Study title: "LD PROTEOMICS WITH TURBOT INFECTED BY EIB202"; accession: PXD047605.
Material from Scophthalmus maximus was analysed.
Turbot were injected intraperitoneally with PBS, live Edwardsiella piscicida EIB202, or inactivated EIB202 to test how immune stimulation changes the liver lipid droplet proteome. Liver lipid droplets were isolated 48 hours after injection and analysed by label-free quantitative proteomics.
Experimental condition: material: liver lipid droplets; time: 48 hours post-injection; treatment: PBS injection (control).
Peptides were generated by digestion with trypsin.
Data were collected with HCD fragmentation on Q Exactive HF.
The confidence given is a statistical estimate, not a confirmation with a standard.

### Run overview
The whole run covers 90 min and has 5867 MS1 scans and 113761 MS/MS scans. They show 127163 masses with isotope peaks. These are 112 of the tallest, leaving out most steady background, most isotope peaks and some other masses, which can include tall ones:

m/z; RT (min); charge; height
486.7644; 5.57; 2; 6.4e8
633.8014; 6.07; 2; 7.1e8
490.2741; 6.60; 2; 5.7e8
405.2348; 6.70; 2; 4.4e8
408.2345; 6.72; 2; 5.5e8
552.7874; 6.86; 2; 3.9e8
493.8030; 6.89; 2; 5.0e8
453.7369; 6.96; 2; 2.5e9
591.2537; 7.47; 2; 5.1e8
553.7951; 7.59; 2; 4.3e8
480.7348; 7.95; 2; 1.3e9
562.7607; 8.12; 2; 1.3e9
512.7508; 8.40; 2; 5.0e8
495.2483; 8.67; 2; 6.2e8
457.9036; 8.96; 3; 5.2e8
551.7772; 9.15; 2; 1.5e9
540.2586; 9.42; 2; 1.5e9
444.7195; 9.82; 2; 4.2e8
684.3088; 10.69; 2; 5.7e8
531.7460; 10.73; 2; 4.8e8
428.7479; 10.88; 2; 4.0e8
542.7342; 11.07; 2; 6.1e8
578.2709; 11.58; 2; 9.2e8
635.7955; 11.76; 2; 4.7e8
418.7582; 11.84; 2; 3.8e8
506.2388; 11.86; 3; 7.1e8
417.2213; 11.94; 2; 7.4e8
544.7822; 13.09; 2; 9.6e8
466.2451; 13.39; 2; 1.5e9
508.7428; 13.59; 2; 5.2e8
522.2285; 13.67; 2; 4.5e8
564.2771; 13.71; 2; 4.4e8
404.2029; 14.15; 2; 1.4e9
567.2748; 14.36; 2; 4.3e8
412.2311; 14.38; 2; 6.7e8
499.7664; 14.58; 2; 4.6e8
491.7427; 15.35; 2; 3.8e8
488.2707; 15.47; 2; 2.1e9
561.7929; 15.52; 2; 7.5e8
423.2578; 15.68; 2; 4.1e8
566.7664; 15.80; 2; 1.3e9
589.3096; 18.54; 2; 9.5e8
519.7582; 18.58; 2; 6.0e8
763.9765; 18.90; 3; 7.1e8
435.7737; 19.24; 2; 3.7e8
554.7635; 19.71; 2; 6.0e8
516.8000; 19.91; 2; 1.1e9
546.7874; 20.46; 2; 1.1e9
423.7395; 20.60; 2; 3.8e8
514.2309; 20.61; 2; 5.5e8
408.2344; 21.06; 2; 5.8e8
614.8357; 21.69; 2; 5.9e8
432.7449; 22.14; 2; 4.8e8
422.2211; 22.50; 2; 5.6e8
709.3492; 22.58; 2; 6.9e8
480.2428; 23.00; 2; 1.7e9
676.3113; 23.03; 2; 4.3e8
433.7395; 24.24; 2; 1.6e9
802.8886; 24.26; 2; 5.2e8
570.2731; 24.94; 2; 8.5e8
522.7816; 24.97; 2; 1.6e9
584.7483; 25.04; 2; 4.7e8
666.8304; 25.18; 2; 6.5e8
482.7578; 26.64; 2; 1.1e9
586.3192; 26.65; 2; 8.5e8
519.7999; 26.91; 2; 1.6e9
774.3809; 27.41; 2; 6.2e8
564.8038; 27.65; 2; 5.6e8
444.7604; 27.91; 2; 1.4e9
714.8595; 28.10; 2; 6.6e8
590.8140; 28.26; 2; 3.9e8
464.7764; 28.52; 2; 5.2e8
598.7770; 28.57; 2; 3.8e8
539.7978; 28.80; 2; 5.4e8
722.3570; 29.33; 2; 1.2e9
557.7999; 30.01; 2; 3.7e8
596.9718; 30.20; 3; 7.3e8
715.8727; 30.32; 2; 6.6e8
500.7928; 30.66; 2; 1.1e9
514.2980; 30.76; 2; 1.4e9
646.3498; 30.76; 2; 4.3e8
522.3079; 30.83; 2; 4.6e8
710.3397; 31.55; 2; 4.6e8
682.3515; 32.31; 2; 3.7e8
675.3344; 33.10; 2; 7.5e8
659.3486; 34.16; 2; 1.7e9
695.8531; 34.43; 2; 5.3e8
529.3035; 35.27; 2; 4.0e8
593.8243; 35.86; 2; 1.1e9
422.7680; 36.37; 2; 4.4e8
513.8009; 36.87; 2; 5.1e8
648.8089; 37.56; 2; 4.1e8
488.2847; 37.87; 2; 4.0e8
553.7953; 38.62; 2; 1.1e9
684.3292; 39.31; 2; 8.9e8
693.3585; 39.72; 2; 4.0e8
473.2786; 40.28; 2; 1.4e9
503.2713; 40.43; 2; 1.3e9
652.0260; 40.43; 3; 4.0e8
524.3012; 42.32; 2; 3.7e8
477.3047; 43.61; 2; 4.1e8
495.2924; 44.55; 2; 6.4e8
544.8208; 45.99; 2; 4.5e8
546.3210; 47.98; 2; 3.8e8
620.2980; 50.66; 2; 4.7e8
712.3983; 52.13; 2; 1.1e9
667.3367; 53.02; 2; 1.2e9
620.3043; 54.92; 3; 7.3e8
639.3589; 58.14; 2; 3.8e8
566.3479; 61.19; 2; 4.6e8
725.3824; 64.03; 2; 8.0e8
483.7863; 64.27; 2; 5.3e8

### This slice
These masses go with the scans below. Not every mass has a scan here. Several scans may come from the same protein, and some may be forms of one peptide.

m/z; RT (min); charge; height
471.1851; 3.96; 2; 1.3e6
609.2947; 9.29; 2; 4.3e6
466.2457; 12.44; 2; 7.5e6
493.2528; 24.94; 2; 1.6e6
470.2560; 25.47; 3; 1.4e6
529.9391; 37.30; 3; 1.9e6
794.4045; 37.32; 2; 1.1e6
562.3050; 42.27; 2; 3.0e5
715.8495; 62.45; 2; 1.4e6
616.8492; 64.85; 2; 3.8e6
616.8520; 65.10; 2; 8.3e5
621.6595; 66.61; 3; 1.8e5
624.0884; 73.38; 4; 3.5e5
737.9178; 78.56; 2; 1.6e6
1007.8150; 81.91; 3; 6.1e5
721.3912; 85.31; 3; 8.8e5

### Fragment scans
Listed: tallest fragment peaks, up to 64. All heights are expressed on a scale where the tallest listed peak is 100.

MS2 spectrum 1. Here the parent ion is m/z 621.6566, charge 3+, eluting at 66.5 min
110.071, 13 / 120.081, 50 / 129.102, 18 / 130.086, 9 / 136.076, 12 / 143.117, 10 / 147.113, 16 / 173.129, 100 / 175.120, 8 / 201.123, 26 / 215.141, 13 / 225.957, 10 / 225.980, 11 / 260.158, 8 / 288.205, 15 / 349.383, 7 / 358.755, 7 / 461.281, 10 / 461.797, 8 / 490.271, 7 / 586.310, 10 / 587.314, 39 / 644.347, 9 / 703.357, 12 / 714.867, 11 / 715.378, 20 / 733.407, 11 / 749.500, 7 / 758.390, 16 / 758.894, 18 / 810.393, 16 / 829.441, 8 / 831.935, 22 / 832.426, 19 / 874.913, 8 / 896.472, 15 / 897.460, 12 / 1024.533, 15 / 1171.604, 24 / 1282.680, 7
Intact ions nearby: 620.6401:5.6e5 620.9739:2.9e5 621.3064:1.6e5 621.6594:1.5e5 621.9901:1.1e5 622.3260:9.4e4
Best match: SIFSGSLFQYLEESKK (near certain)
Protein: Niban apoptosis regulator 2b (A0A8D3B7C0)
Marked peaks: y1 (147.113), y6 (733.407), y7 (896.472), y8 (1024.533), y9 (1171.604), y9²⁺ (586.310), y12²⁺ (714.867), y13²⁺ (758.390), y14²⁺ (831.935), b2 (201.123), y1-H2O (129.102), y1-NH3 (130.086), a2 (173.129), imm. F (120.081), imm. Y (136.076), y13²⁺ isotope (758.894)

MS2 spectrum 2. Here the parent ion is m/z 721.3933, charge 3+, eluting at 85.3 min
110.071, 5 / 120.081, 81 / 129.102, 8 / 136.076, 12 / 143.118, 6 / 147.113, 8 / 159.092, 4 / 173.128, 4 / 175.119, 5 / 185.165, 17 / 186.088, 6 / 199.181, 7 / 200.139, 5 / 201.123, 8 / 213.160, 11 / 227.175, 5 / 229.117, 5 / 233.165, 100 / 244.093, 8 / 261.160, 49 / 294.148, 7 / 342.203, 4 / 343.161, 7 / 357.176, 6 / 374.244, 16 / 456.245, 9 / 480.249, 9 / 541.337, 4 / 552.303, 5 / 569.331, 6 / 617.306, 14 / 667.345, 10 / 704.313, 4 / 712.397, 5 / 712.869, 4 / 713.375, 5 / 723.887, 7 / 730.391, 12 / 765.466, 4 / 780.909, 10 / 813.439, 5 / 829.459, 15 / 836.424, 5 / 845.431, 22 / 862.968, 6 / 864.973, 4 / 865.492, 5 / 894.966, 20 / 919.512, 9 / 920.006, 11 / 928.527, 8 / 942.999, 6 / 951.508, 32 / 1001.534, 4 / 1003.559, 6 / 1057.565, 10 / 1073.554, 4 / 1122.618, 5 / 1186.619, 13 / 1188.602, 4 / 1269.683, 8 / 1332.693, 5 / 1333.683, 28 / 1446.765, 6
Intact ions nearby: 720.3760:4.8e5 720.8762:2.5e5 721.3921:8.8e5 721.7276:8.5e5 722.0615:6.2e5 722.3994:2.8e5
Best match: FILVENIFEEVVLHSVM[+15.9949]K (near certain)
Protein: Niban apoptosis regulator 2b (A0A8D3B7C0)
Marked peaks: y1 (147.113), y2 (294.148), y4 (480.249), y5 (617.306), y6 (730.391), y7 (829.459), y8 (928.527), y9 (1057.565), y10 (1186.619), y11²⁺ (667.345), y12 (1446.765), y12²⁺ (723.887), y13²⁺ (780.909), y14²⁺ (845.431), y15²⁺ (894.966), y16²⁺ (951.508), b2 (261.160), b3 (374.244), y1-H2O (129.102), y7-CH4SO (765.466), y10-CH4SO (1122.618), y11-CH4SO (1269.683), y14-H2O²⁺ (836.424), y15-CH4SO²⁺ (862.968), y16-CH4SO²⁺ (919.512), y16-NH3²⁺ (942.999), a2 (233.165), int(LV-CO) (185.165), int(IL-CO) (199.181), int(VE-CO) (201.123), int(LV) (213.160), int(IL) (227.175), int(VE) (229.117), int(EN) (244.093), int(LVE) (342.203), int(VEN) (343.161), int(ENI) (357.176), int(LVEN) (456.245), imm. H (110.071), imm. F (120.081), y16-CH4SO²⁺ isotope (920.006)

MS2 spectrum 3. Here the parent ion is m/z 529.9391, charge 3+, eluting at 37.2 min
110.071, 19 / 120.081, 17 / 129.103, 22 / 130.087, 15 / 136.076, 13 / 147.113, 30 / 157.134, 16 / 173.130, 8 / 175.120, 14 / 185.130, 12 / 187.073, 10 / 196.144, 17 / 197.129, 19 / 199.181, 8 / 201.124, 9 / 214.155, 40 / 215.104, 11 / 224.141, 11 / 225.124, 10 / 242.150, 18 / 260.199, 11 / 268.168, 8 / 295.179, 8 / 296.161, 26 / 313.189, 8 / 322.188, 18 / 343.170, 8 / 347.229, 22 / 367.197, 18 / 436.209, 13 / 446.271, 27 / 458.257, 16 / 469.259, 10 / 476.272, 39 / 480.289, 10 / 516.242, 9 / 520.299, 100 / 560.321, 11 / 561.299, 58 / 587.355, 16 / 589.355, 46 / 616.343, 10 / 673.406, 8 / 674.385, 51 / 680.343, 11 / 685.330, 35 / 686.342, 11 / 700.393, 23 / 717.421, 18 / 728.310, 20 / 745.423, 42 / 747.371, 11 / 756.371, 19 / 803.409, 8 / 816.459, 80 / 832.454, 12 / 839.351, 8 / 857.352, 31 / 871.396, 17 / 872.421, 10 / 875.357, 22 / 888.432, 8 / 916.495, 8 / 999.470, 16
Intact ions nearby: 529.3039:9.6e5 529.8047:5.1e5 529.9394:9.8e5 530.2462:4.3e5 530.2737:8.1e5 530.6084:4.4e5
Best match: AIHFTDADQLESLK (near certain)
Protein: COP9 signalosome complex subunit 4 (F2P81_009351, A0A6A4SYY0)
Marked peaks: y1 (147.113), y2 (260.199), y3 (347.229), y4 (476.272), y5 (589.355), y5²⁺ (295.179), y6 (717.421), y7 (832.454), b2 (185.130), b3 (322.188), b4 (469.259), b6 (685.330), b6²⁺ (343.170), b7 (756.371), b8 (871.396), b8²⁺ (436.209), b9 (999.470), y1-H2O (129.103), y1-NH3 (130.087), y4-H2O (458.257), y6-NH3 (700.393), a2 (157.134), imm. H (110.071), imm. F (120.081)
Likely co-fragmented peptide: QLAALDAISR [z=2] - y1 (175.120), b2 (242.150), b3 (313.189), y4 (446.271), y5 (561.299), y6 (674.385), y7 (745.423), y8 (816.459)

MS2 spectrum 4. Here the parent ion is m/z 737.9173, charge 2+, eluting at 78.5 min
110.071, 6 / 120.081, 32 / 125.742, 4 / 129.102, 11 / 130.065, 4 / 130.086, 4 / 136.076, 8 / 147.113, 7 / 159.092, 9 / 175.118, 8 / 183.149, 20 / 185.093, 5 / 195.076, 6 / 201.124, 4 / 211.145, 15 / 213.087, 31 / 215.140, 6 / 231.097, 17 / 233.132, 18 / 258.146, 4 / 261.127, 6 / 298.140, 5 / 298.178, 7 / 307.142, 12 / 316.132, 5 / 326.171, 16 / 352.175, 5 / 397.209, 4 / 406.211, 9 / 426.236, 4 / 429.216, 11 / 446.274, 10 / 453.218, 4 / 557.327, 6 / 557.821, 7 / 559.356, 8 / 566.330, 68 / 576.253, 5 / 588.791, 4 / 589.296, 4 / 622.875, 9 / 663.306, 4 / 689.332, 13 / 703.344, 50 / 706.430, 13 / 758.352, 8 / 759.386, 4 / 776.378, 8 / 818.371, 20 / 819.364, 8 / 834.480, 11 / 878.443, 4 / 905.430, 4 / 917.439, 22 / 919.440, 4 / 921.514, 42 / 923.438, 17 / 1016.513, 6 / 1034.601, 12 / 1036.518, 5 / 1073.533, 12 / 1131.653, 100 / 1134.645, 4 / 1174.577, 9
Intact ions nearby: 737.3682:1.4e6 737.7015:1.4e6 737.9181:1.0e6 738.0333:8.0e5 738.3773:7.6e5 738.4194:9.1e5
Best match: ETIPLSQFISALR (near certain)
Protein: glutaminase (F2P81_011085, A0A6A4SP57)
Marked peaks: y1 (175.118), y4 (446.274), y5 (559.356), y6 (706.430), y7 (834.480), y8 (921.514), y9 (1034.601), y10 (1131.653), y10²⁺ (566.330), y11²⁺ (622.875), b2 (231.097), y10-H2O²⁺ (557.327), y10-NH3²⁺ (557.821), b2-H2O (213.087), b3-H2O (326.171), int(IP-CO) (183.149), int(LS) (201.124), int(IP) (211.145), int(TI) (215.140), int(PLS) (298.178), int(PLSQ) (426.236), imm. F (120.081)
Likely co-fragmented peptide: M[+15.9949]LPM[+15.9949]AISFITGVVDPAEVC[+57.0215]K [z=3] - y1 (147.113), b2 (261.127), y2 (307.142), y3 (406.211), b5 (576.253), b6 (689.332), y6 (703.344), y7 (818.371), y8 (917.439), b8 (923.438), y9 (1016.513), b9 (1036.518), y10 (1073.533), y11 (1174.577)

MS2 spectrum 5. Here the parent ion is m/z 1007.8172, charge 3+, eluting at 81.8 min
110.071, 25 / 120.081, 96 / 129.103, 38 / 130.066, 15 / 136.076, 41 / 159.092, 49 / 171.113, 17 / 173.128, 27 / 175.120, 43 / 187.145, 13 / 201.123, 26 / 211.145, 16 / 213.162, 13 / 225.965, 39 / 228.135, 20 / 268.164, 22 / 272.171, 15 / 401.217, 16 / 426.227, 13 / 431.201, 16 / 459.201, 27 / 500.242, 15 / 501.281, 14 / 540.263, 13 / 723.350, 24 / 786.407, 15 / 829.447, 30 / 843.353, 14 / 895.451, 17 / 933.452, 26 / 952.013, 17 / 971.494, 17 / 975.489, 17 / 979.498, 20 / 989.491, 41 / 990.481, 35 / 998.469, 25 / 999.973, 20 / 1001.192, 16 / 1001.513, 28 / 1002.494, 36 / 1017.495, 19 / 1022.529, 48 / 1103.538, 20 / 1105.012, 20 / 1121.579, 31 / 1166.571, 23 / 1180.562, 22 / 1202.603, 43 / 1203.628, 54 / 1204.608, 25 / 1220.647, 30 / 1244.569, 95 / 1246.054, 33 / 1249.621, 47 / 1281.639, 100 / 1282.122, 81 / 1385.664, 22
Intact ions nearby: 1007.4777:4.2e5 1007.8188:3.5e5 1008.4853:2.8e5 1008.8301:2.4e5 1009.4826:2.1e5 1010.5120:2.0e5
Best match: WGNTPLDDAM[+15.9949]QFGHDVVVSVLQEYQR with an M+1 precursor (likely)
Protein: glutaminase (F2P81_011085, A0A6A4SP57), if the peptide is right
Marked peaks: y1 (175.120), y5 (723.350), y8 (1022.529), y9 (1121.579), y10 (1220.647), y13²⁺ (786.407), y22²⁺ (1281.639), b4 (459.201), b18²⁺ (999.973), y10-NH3 (1203.628), y17-NH3²⁺ (1017.495), y22-CH4SO²⁺ (1249.621), imm. H (110.071), imm. F (120.081), imm. Y (136.076), imm. W (159.092)

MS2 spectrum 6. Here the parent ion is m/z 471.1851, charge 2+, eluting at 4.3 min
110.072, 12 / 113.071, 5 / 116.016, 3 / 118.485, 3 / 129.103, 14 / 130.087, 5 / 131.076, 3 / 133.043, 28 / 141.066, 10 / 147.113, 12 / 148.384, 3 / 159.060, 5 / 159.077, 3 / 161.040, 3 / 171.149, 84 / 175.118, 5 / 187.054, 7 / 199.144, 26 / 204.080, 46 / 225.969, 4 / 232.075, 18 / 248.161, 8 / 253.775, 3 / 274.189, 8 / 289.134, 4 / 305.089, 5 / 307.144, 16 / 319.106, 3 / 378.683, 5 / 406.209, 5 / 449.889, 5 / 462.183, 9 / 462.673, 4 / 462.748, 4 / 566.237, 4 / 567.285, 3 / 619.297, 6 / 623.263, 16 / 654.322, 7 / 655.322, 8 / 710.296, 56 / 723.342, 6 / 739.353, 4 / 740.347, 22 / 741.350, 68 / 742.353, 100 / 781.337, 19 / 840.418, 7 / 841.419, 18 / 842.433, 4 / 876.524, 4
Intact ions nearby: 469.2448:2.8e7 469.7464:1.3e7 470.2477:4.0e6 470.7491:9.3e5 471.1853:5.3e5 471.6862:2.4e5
Best match: C[+57.0215]ASGC[+57.0215]VC[+57.0215]K (near certain)
Protein: Metallothionein (A0A8D3CZ06)
Marked peaks: y1 (147.113), y2 (307.144), y3 (406.209), y4 (566.237), y5 (623.263), y6 (710.296), y7 (781.337), b2 (232.075), b3 (319.106), y1-H2O (129.103), y1-NH3 (130.087), y2-H2O (289.134), a1 (133.043), a2 (204.080), prec-H2O²⁺ (462.183), prec-NH3²⁺ (462.673), int(SGC[+57.0215]) (305.089)

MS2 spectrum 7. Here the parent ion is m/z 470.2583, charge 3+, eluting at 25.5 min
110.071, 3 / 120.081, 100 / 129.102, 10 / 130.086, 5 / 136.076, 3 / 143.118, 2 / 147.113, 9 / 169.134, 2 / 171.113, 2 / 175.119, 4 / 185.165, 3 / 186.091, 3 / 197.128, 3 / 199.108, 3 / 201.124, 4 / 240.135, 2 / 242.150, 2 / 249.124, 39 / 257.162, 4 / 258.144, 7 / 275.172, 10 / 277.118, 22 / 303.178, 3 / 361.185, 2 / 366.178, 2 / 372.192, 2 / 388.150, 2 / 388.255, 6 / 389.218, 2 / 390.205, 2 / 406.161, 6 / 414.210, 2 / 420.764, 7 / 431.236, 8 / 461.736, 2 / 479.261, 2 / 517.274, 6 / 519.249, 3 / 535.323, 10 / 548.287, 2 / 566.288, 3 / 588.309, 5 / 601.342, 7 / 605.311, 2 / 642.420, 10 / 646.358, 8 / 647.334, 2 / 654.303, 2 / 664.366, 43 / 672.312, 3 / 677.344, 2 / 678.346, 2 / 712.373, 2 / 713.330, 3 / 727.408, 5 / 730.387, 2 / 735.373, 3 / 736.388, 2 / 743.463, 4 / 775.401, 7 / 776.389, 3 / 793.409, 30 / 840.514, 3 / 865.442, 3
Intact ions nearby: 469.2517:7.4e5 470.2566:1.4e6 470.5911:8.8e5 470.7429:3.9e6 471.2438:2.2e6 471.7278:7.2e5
Best match: VEHLSLEGLQQR (very likely)
Protein: Niban apoptosis regulator 2b (A0A8D3B7C0)
Marked peaks: y1 (175.119), y2 (303.178), y3 (431.236), y5 (601.342), y6 (730.387), b3 (366.178), b4 (479.261), b4²⁺ (240.135), b5 (566.288), b8 (865.442), y3-NH3 (414.210), y6-H2O (712.373), b5-H2O (548.287), a2 (201.124), imm. H (110.071)
Likely co-fragmented peptide: FEEFLQK [z=2] - y1 (147.113), y2 (275.172), b2 (277.118), y3 (388.255), b3 (406.161), y4 (535.323), y5 (664.366), y6 (793.409)

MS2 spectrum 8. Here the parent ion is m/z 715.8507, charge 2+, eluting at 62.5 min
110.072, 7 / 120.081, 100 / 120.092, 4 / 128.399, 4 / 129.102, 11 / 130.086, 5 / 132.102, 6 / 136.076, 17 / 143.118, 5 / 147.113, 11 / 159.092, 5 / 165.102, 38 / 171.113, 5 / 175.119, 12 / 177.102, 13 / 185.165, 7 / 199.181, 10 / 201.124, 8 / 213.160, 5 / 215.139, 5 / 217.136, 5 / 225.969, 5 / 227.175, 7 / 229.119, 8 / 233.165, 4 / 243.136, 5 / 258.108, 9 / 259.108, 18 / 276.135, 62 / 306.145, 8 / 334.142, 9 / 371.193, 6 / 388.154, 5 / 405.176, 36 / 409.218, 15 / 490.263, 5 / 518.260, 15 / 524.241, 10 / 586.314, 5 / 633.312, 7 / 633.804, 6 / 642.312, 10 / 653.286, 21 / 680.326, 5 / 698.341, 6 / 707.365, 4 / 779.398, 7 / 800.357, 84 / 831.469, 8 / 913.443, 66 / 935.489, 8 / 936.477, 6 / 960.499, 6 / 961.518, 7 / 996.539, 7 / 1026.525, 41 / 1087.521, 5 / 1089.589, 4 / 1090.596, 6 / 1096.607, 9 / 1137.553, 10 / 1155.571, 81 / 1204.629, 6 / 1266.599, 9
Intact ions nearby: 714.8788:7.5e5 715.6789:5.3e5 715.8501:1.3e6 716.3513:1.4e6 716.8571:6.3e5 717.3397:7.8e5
Best match: FQELIFEDFSR (near certain)
Protein: Niban apoptosis regulator 2b (A0A8D3B7C0)
Marked peaks: y1 (175.119), y3 (409.218), y4 (524.241), y5 (653.286), y6 (800.357), y7 (913.443), y8 (1026.525), y9 (1155.571), y10²⁺ (642.312), b2 (276.135), b3 (405.176), b4 (518.260), y9-H2O (1137.553), y10-NH3 (1266.599), y10-H2O²⁺ (633.312), y10-NH3²⁺ (633.804), b2-NH3 (259.108), b3-NH3 (388.154), a4 (490.263), int(LI-CO) (199.181), int(EL-CO) (215.139), int(LI) (227.175), int(EL) (243.136), int(QE) (258.108), int(QEL) (371.193), imm. F (120.081)

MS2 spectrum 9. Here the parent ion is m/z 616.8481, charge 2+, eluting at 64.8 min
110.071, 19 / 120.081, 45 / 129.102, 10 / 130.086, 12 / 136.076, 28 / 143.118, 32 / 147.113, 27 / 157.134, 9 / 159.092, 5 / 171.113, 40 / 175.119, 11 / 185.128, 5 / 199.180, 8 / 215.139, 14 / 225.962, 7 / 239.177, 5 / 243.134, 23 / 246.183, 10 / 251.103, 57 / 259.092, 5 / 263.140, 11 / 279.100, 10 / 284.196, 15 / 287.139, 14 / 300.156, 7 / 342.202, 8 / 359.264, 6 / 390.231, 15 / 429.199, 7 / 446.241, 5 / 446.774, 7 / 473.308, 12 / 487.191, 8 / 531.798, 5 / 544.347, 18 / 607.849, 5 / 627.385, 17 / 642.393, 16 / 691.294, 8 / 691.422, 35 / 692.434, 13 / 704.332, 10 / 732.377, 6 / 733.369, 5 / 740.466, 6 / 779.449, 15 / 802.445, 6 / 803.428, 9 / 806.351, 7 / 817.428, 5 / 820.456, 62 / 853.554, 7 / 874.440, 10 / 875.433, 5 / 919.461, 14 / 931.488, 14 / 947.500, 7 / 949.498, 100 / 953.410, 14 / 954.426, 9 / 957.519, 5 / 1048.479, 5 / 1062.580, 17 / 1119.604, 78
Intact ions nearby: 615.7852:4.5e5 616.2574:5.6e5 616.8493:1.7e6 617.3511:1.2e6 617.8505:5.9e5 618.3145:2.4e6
Best match: IGIEEFANLVK (near certain)
Protein: Parvalbumin (SMAX5B_021078, A0A2U9CS92)
Marked peaks: y1 (147.113), y2 (246.183), y3 (359.264), y4 (473.308), y5 (544.347), y6 (691.422), y7 (820.456), y8 (949.498), y9 (1062.580), y9²⁺ (531.798), y10 (1119.604), b2 (171.113), b3 (284.196), b8 (874.440), y1-H2O (129.102), y1-NH3 (130.086), y7-H2O (802.445), y7-NH3 (803.428), y8-H2O (931.488), a2 (143.118), prec-H2O²⁺ (607.849), int(IE-CO) (215.139), int(IE) (243.134), int(EE) (259.092), int(GIE) (300.156), int(GIEE) (429.199), int(FANL) (446.241), imm. F (120.081)

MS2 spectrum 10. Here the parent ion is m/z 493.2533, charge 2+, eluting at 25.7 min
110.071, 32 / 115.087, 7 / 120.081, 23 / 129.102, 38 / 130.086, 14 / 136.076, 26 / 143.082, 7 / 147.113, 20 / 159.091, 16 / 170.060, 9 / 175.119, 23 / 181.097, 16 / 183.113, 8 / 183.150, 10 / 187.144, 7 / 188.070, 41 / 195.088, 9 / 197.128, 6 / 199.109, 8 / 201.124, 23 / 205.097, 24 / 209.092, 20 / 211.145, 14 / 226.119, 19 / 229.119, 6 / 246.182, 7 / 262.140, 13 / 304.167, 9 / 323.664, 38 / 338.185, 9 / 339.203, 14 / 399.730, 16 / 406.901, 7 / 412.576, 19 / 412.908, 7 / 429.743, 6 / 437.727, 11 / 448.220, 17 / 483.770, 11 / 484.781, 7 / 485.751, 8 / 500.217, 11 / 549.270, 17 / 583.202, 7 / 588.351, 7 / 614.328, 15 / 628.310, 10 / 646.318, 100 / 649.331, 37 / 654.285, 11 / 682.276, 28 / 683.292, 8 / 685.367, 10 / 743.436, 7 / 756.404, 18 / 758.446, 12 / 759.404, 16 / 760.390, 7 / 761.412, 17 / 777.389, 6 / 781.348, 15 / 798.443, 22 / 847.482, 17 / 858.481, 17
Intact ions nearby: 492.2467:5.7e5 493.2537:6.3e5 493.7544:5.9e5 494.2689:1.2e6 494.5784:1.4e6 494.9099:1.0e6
Best match: EPLPTWDK (near certain)
Protein: COP9 signalosome complex subunit 4 (F2P81_009351, A0A6A4SYY0)
Marked peaks: y1 (147.113), y2 (262.140), y3 (448.220), y4 (549.270), y5 (646.318), y5²⁺ (323.664), y6 (759.404), y1-H2O (129.102), y1-NH3 (130.086), y5-H2O (628.310), b2-H2O (209.092), a2 (199.109), int(PTWD) (500.217), imm. W (159.091)

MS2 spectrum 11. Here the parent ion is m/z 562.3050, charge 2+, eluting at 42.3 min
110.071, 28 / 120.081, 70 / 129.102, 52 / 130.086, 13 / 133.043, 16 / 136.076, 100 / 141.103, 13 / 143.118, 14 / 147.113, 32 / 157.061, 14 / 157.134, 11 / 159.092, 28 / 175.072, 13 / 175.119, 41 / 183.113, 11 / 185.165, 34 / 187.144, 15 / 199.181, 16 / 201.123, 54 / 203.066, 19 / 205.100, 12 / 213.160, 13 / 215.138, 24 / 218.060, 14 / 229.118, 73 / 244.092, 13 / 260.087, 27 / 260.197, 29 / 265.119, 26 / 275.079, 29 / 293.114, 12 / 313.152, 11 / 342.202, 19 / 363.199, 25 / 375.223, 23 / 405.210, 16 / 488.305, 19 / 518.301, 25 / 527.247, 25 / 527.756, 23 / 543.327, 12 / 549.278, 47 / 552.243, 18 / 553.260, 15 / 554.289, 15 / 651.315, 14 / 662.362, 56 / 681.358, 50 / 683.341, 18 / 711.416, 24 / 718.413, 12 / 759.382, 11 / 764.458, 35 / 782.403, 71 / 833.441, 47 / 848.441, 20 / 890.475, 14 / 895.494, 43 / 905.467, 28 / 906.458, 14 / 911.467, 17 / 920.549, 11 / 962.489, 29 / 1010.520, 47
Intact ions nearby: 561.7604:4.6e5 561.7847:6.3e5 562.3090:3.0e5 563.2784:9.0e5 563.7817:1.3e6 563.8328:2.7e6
Best match: LDLTYITER (near certain)
Protein: Desmoplakin-like (F2P81_000545, A0A6A4TXT8)
Marked peaks: y1 (175.119), y3 (405.210), y4 (518.301), y5 (681.358), y6 (782.403), y7 (895.494), y8 (1010.520), b2 (229.118), b3 (342.202), a2 (201.123), imm. Y (136.076)
Likely co-fragmented peptide: YEDMVLDLK [z=2] - y1 (147.113), y2 (260.197), b2 (293.114), y3 (375.223), y4 (488.305), y6 (718.413), y7 (833.441), y8 (962.489)

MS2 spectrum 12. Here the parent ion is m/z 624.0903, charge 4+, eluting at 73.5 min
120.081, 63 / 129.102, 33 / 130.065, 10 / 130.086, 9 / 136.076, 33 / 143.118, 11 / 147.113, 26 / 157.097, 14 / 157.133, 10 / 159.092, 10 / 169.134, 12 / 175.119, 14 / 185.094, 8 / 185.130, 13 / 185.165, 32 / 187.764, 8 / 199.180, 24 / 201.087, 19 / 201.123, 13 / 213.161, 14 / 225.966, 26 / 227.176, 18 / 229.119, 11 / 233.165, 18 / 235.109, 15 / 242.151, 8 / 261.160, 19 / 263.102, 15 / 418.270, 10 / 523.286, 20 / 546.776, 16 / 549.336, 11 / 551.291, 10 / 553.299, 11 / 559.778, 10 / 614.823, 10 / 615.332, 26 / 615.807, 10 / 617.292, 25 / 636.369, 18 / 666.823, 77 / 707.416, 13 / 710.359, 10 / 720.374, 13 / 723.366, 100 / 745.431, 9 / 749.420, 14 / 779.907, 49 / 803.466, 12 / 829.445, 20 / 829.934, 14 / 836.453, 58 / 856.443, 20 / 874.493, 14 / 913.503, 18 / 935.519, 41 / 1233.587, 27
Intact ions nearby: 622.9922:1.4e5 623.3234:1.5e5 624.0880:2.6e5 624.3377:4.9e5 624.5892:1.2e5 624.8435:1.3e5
Best match: SPPQLIAEVILVDDFSDKEHLK (very likely)
Protein: Protein kinase domain-containing protein (F2P81_024713, A0A6A4RUL2)
Marked peaks: y1 (147.113), y7 (856.443), y9²⁺ (559.778), y10 (1233.587), y10²⁺ (617.292), y11²⁺ (666.823), y12²⁺ (723.366), y13²⁺ (779.907), y14²⁺ (829.445), y14³⁺ (553.299), b2 (185.094), b5 (523.286), b6 (636.369), b7 (707.416), b8 (836.453), b9 (935.519), y1-H2O (129.102), y1-NH3 (130.086), a2 (157.097), int(IA-CO) (157.133), int(IA) (185.130), int(VI-CO) (185.165), int(LI-CO) (199.180), int(AE) (201.087), int(EV-CO) (201.123), int(VI) (213.161), int(LI) (227.176), int(EV) (229.119), int(FS) (235.109), int(QL) (242.151), int(DF) (263.102), imm. F (120.081)

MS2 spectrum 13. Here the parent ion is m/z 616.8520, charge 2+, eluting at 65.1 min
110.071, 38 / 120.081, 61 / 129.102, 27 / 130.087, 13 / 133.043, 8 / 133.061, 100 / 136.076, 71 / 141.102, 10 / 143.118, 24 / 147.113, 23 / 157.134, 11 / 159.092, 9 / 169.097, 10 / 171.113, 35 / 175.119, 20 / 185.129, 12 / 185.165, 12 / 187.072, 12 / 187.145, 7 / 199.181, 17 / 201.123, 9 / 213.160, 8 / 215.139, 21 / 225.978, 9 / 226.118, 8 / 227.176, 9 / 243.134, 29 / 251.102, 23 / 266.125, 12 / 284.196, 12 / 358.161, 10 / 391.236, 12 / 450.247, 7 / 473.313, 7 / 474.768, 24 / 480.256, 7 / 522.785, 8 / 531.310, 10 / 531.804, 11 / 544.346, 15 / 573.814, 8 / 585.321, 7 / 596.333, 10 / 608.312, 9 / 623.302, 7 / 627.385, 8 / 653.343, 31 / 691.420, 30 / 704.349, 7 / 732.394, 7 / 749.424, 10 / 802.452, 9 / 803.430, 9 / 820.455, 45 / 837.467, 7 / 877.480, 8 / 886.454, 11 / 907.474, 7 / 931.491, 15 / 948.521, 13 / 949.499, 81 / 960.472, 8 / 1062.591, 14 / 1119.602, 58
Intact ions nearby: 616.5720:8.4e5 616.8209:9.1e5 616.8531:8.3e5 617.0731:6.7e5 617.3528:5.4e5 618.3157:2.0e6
The same precursor as scan 9 and at about the same time. Recurring here: scan 9's y1, y4, y5, y6, y7, y8, y9 and y10.
Best match: IGIEEFANLVK (very likely)
Protein: Parvalbumin (SMAX5B_021078, A0A2U9CS92)
Marked peaks: y1 (147.113), y4 (473.313), y5 (544.346), y6 (691.420), y7 (820.455), y8 (949.499), y9 (1062.591), y10 (1119.602), b2 (171.113), b3 (284.196), y1-H2O (129.102), y1-NH3 (130.087), y7-H2O (802.452), y7-NH3 (803.430), y8-H2O (931.491), y9-H2O²⁺ (522.785), a2 (143.118), imm. F (120.081)

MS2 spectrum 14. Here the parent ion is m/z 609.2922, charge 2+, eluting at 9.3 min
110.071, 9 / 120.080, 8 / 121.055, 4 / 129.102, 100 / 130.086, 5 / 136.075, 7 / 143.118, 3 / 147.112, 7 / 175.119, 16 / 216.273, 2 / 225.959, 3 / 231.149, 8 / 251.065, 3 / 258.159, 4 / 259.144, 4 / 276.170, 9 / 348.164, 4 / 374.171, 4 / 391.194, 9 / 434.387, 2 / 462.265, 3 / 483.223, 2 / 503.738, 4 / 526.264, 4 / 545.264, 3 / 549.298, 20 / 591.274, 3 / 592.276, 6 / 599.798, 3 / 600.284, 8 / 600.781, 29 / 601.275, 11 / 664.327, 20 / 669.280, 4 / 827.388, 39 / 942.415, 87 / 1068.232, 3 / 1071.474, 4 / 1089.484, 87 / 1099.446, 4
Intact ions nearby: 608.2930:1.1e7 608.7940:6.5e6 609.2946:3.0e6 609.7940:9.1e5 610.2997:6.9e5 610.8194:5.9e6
Best match: KFDYDSSTVR (near certain)
Protein: Niban apoptosis regulator 2b (A0A8D3B7C0)
Marked peaks: y1 (175.119), y4 (462.265), y5 (549.298), y6 (664.327), y7 (827.388), y8 (942.415), y9 (1089.484), b2 (276.170), b3 (391.194), b5 (669.280), y9-H2O (1071.474), b2-H2O (258.159), b2-NH3 (259.144), b3-NH3 (374.171), prec-H2O²⁺ (600.284), prec-NH3²⁺ (600.781), imm. F (120.080), imm. Y (136.075)

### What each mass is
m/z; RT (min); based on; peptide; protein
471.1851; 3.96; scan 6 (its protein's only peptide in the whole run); C[+57.0215]ASGC[+57.0215]VC[+57.0215]K; Metallothionein (A0A8D3CZ06) (rests on one peptide)
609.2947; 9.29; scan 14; KFDYDSSTVR; Niban apoptosis regulator 2b (A0A8D3B7C0)
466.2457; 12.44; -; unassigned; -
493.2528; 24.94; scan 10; EPLPTWDK; COP9 signalosome complex subunit 4 (A0A6A4SYY0)
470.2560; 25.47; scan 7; VEHLSLEGLQQR; Niban apoptosis regulator 2b (A0A8D3B7C0)
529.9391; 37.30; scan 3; AIHFTDADQLESLK; COP9 signalosome complex subunit 4 (A0A6A4SYY0)
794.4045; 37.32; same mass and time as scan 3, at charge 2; AIHFTDADQLESLK; COP9 signalosome complex subunit 4 (A0A6A4SYY0)
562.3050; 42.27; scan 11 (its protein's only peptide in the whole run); LDLTYITER; Desmoplakin-like (A0A6A4TXT8) (rests on one peptide)
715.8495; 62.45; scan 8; FQELIFEDFSR; Niban apoptosis regulator 2b (A0A8D3B7C0)
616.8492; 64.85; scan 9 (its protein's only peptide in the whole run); IGIEEFANLVK; Parvalbumin (A0A2U9CS92) (rests on one peptide)
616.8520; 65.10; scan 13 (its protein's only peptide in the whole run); IGIEEFANLVK; Parvalbumin (A0A2U9CS92) (rests on one peptide)
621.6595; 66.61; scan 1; SIFSGSLFQYLEESKK; Niban apoptosis regulator 2b (A0A8D3B7C0)
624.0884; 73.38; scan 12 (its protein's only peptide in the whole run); SPPQLIAEVILVDDFSDKEHLK; Protein kinase domain-containing protein (A0A6A4RUL2) (rests on one peptide)
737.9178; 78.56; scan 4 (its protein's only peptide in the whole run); ETIPLSQFISALR; glutaminase (A0A6A4SP57) (rests on one peptide)
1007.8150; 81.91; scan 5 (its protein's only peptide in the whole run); WGNTPLDDAM[+15.9949]QFGHDVVVSVLQEYQR with an M+1 precursor (uncertain); glutaminase (A0A6A4SP57), if the peptide is right (rests on one peptide)
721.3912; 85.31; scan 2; FILVENIFEEVVLHSVM[+15.9949]K; Niban apoptosis regulator 2b (A0A8D3B7C0)

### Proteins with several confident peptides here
- Scans 1, 2, 7, 8 and 14: 5 peptides of Niban apoptosis regulator 2b (A0A8D3B7C0). These scans cover residues 73-88, 393-404, 462-471 and 502-530 of its 818 residues.
- Scans 3 and 10: 2 peptides of COP9 signalosome complex subunit 4 (F2P81_009351, A0A6A4SYY0). These scans cover residues 122-135 and 454-461 of its 495 residues.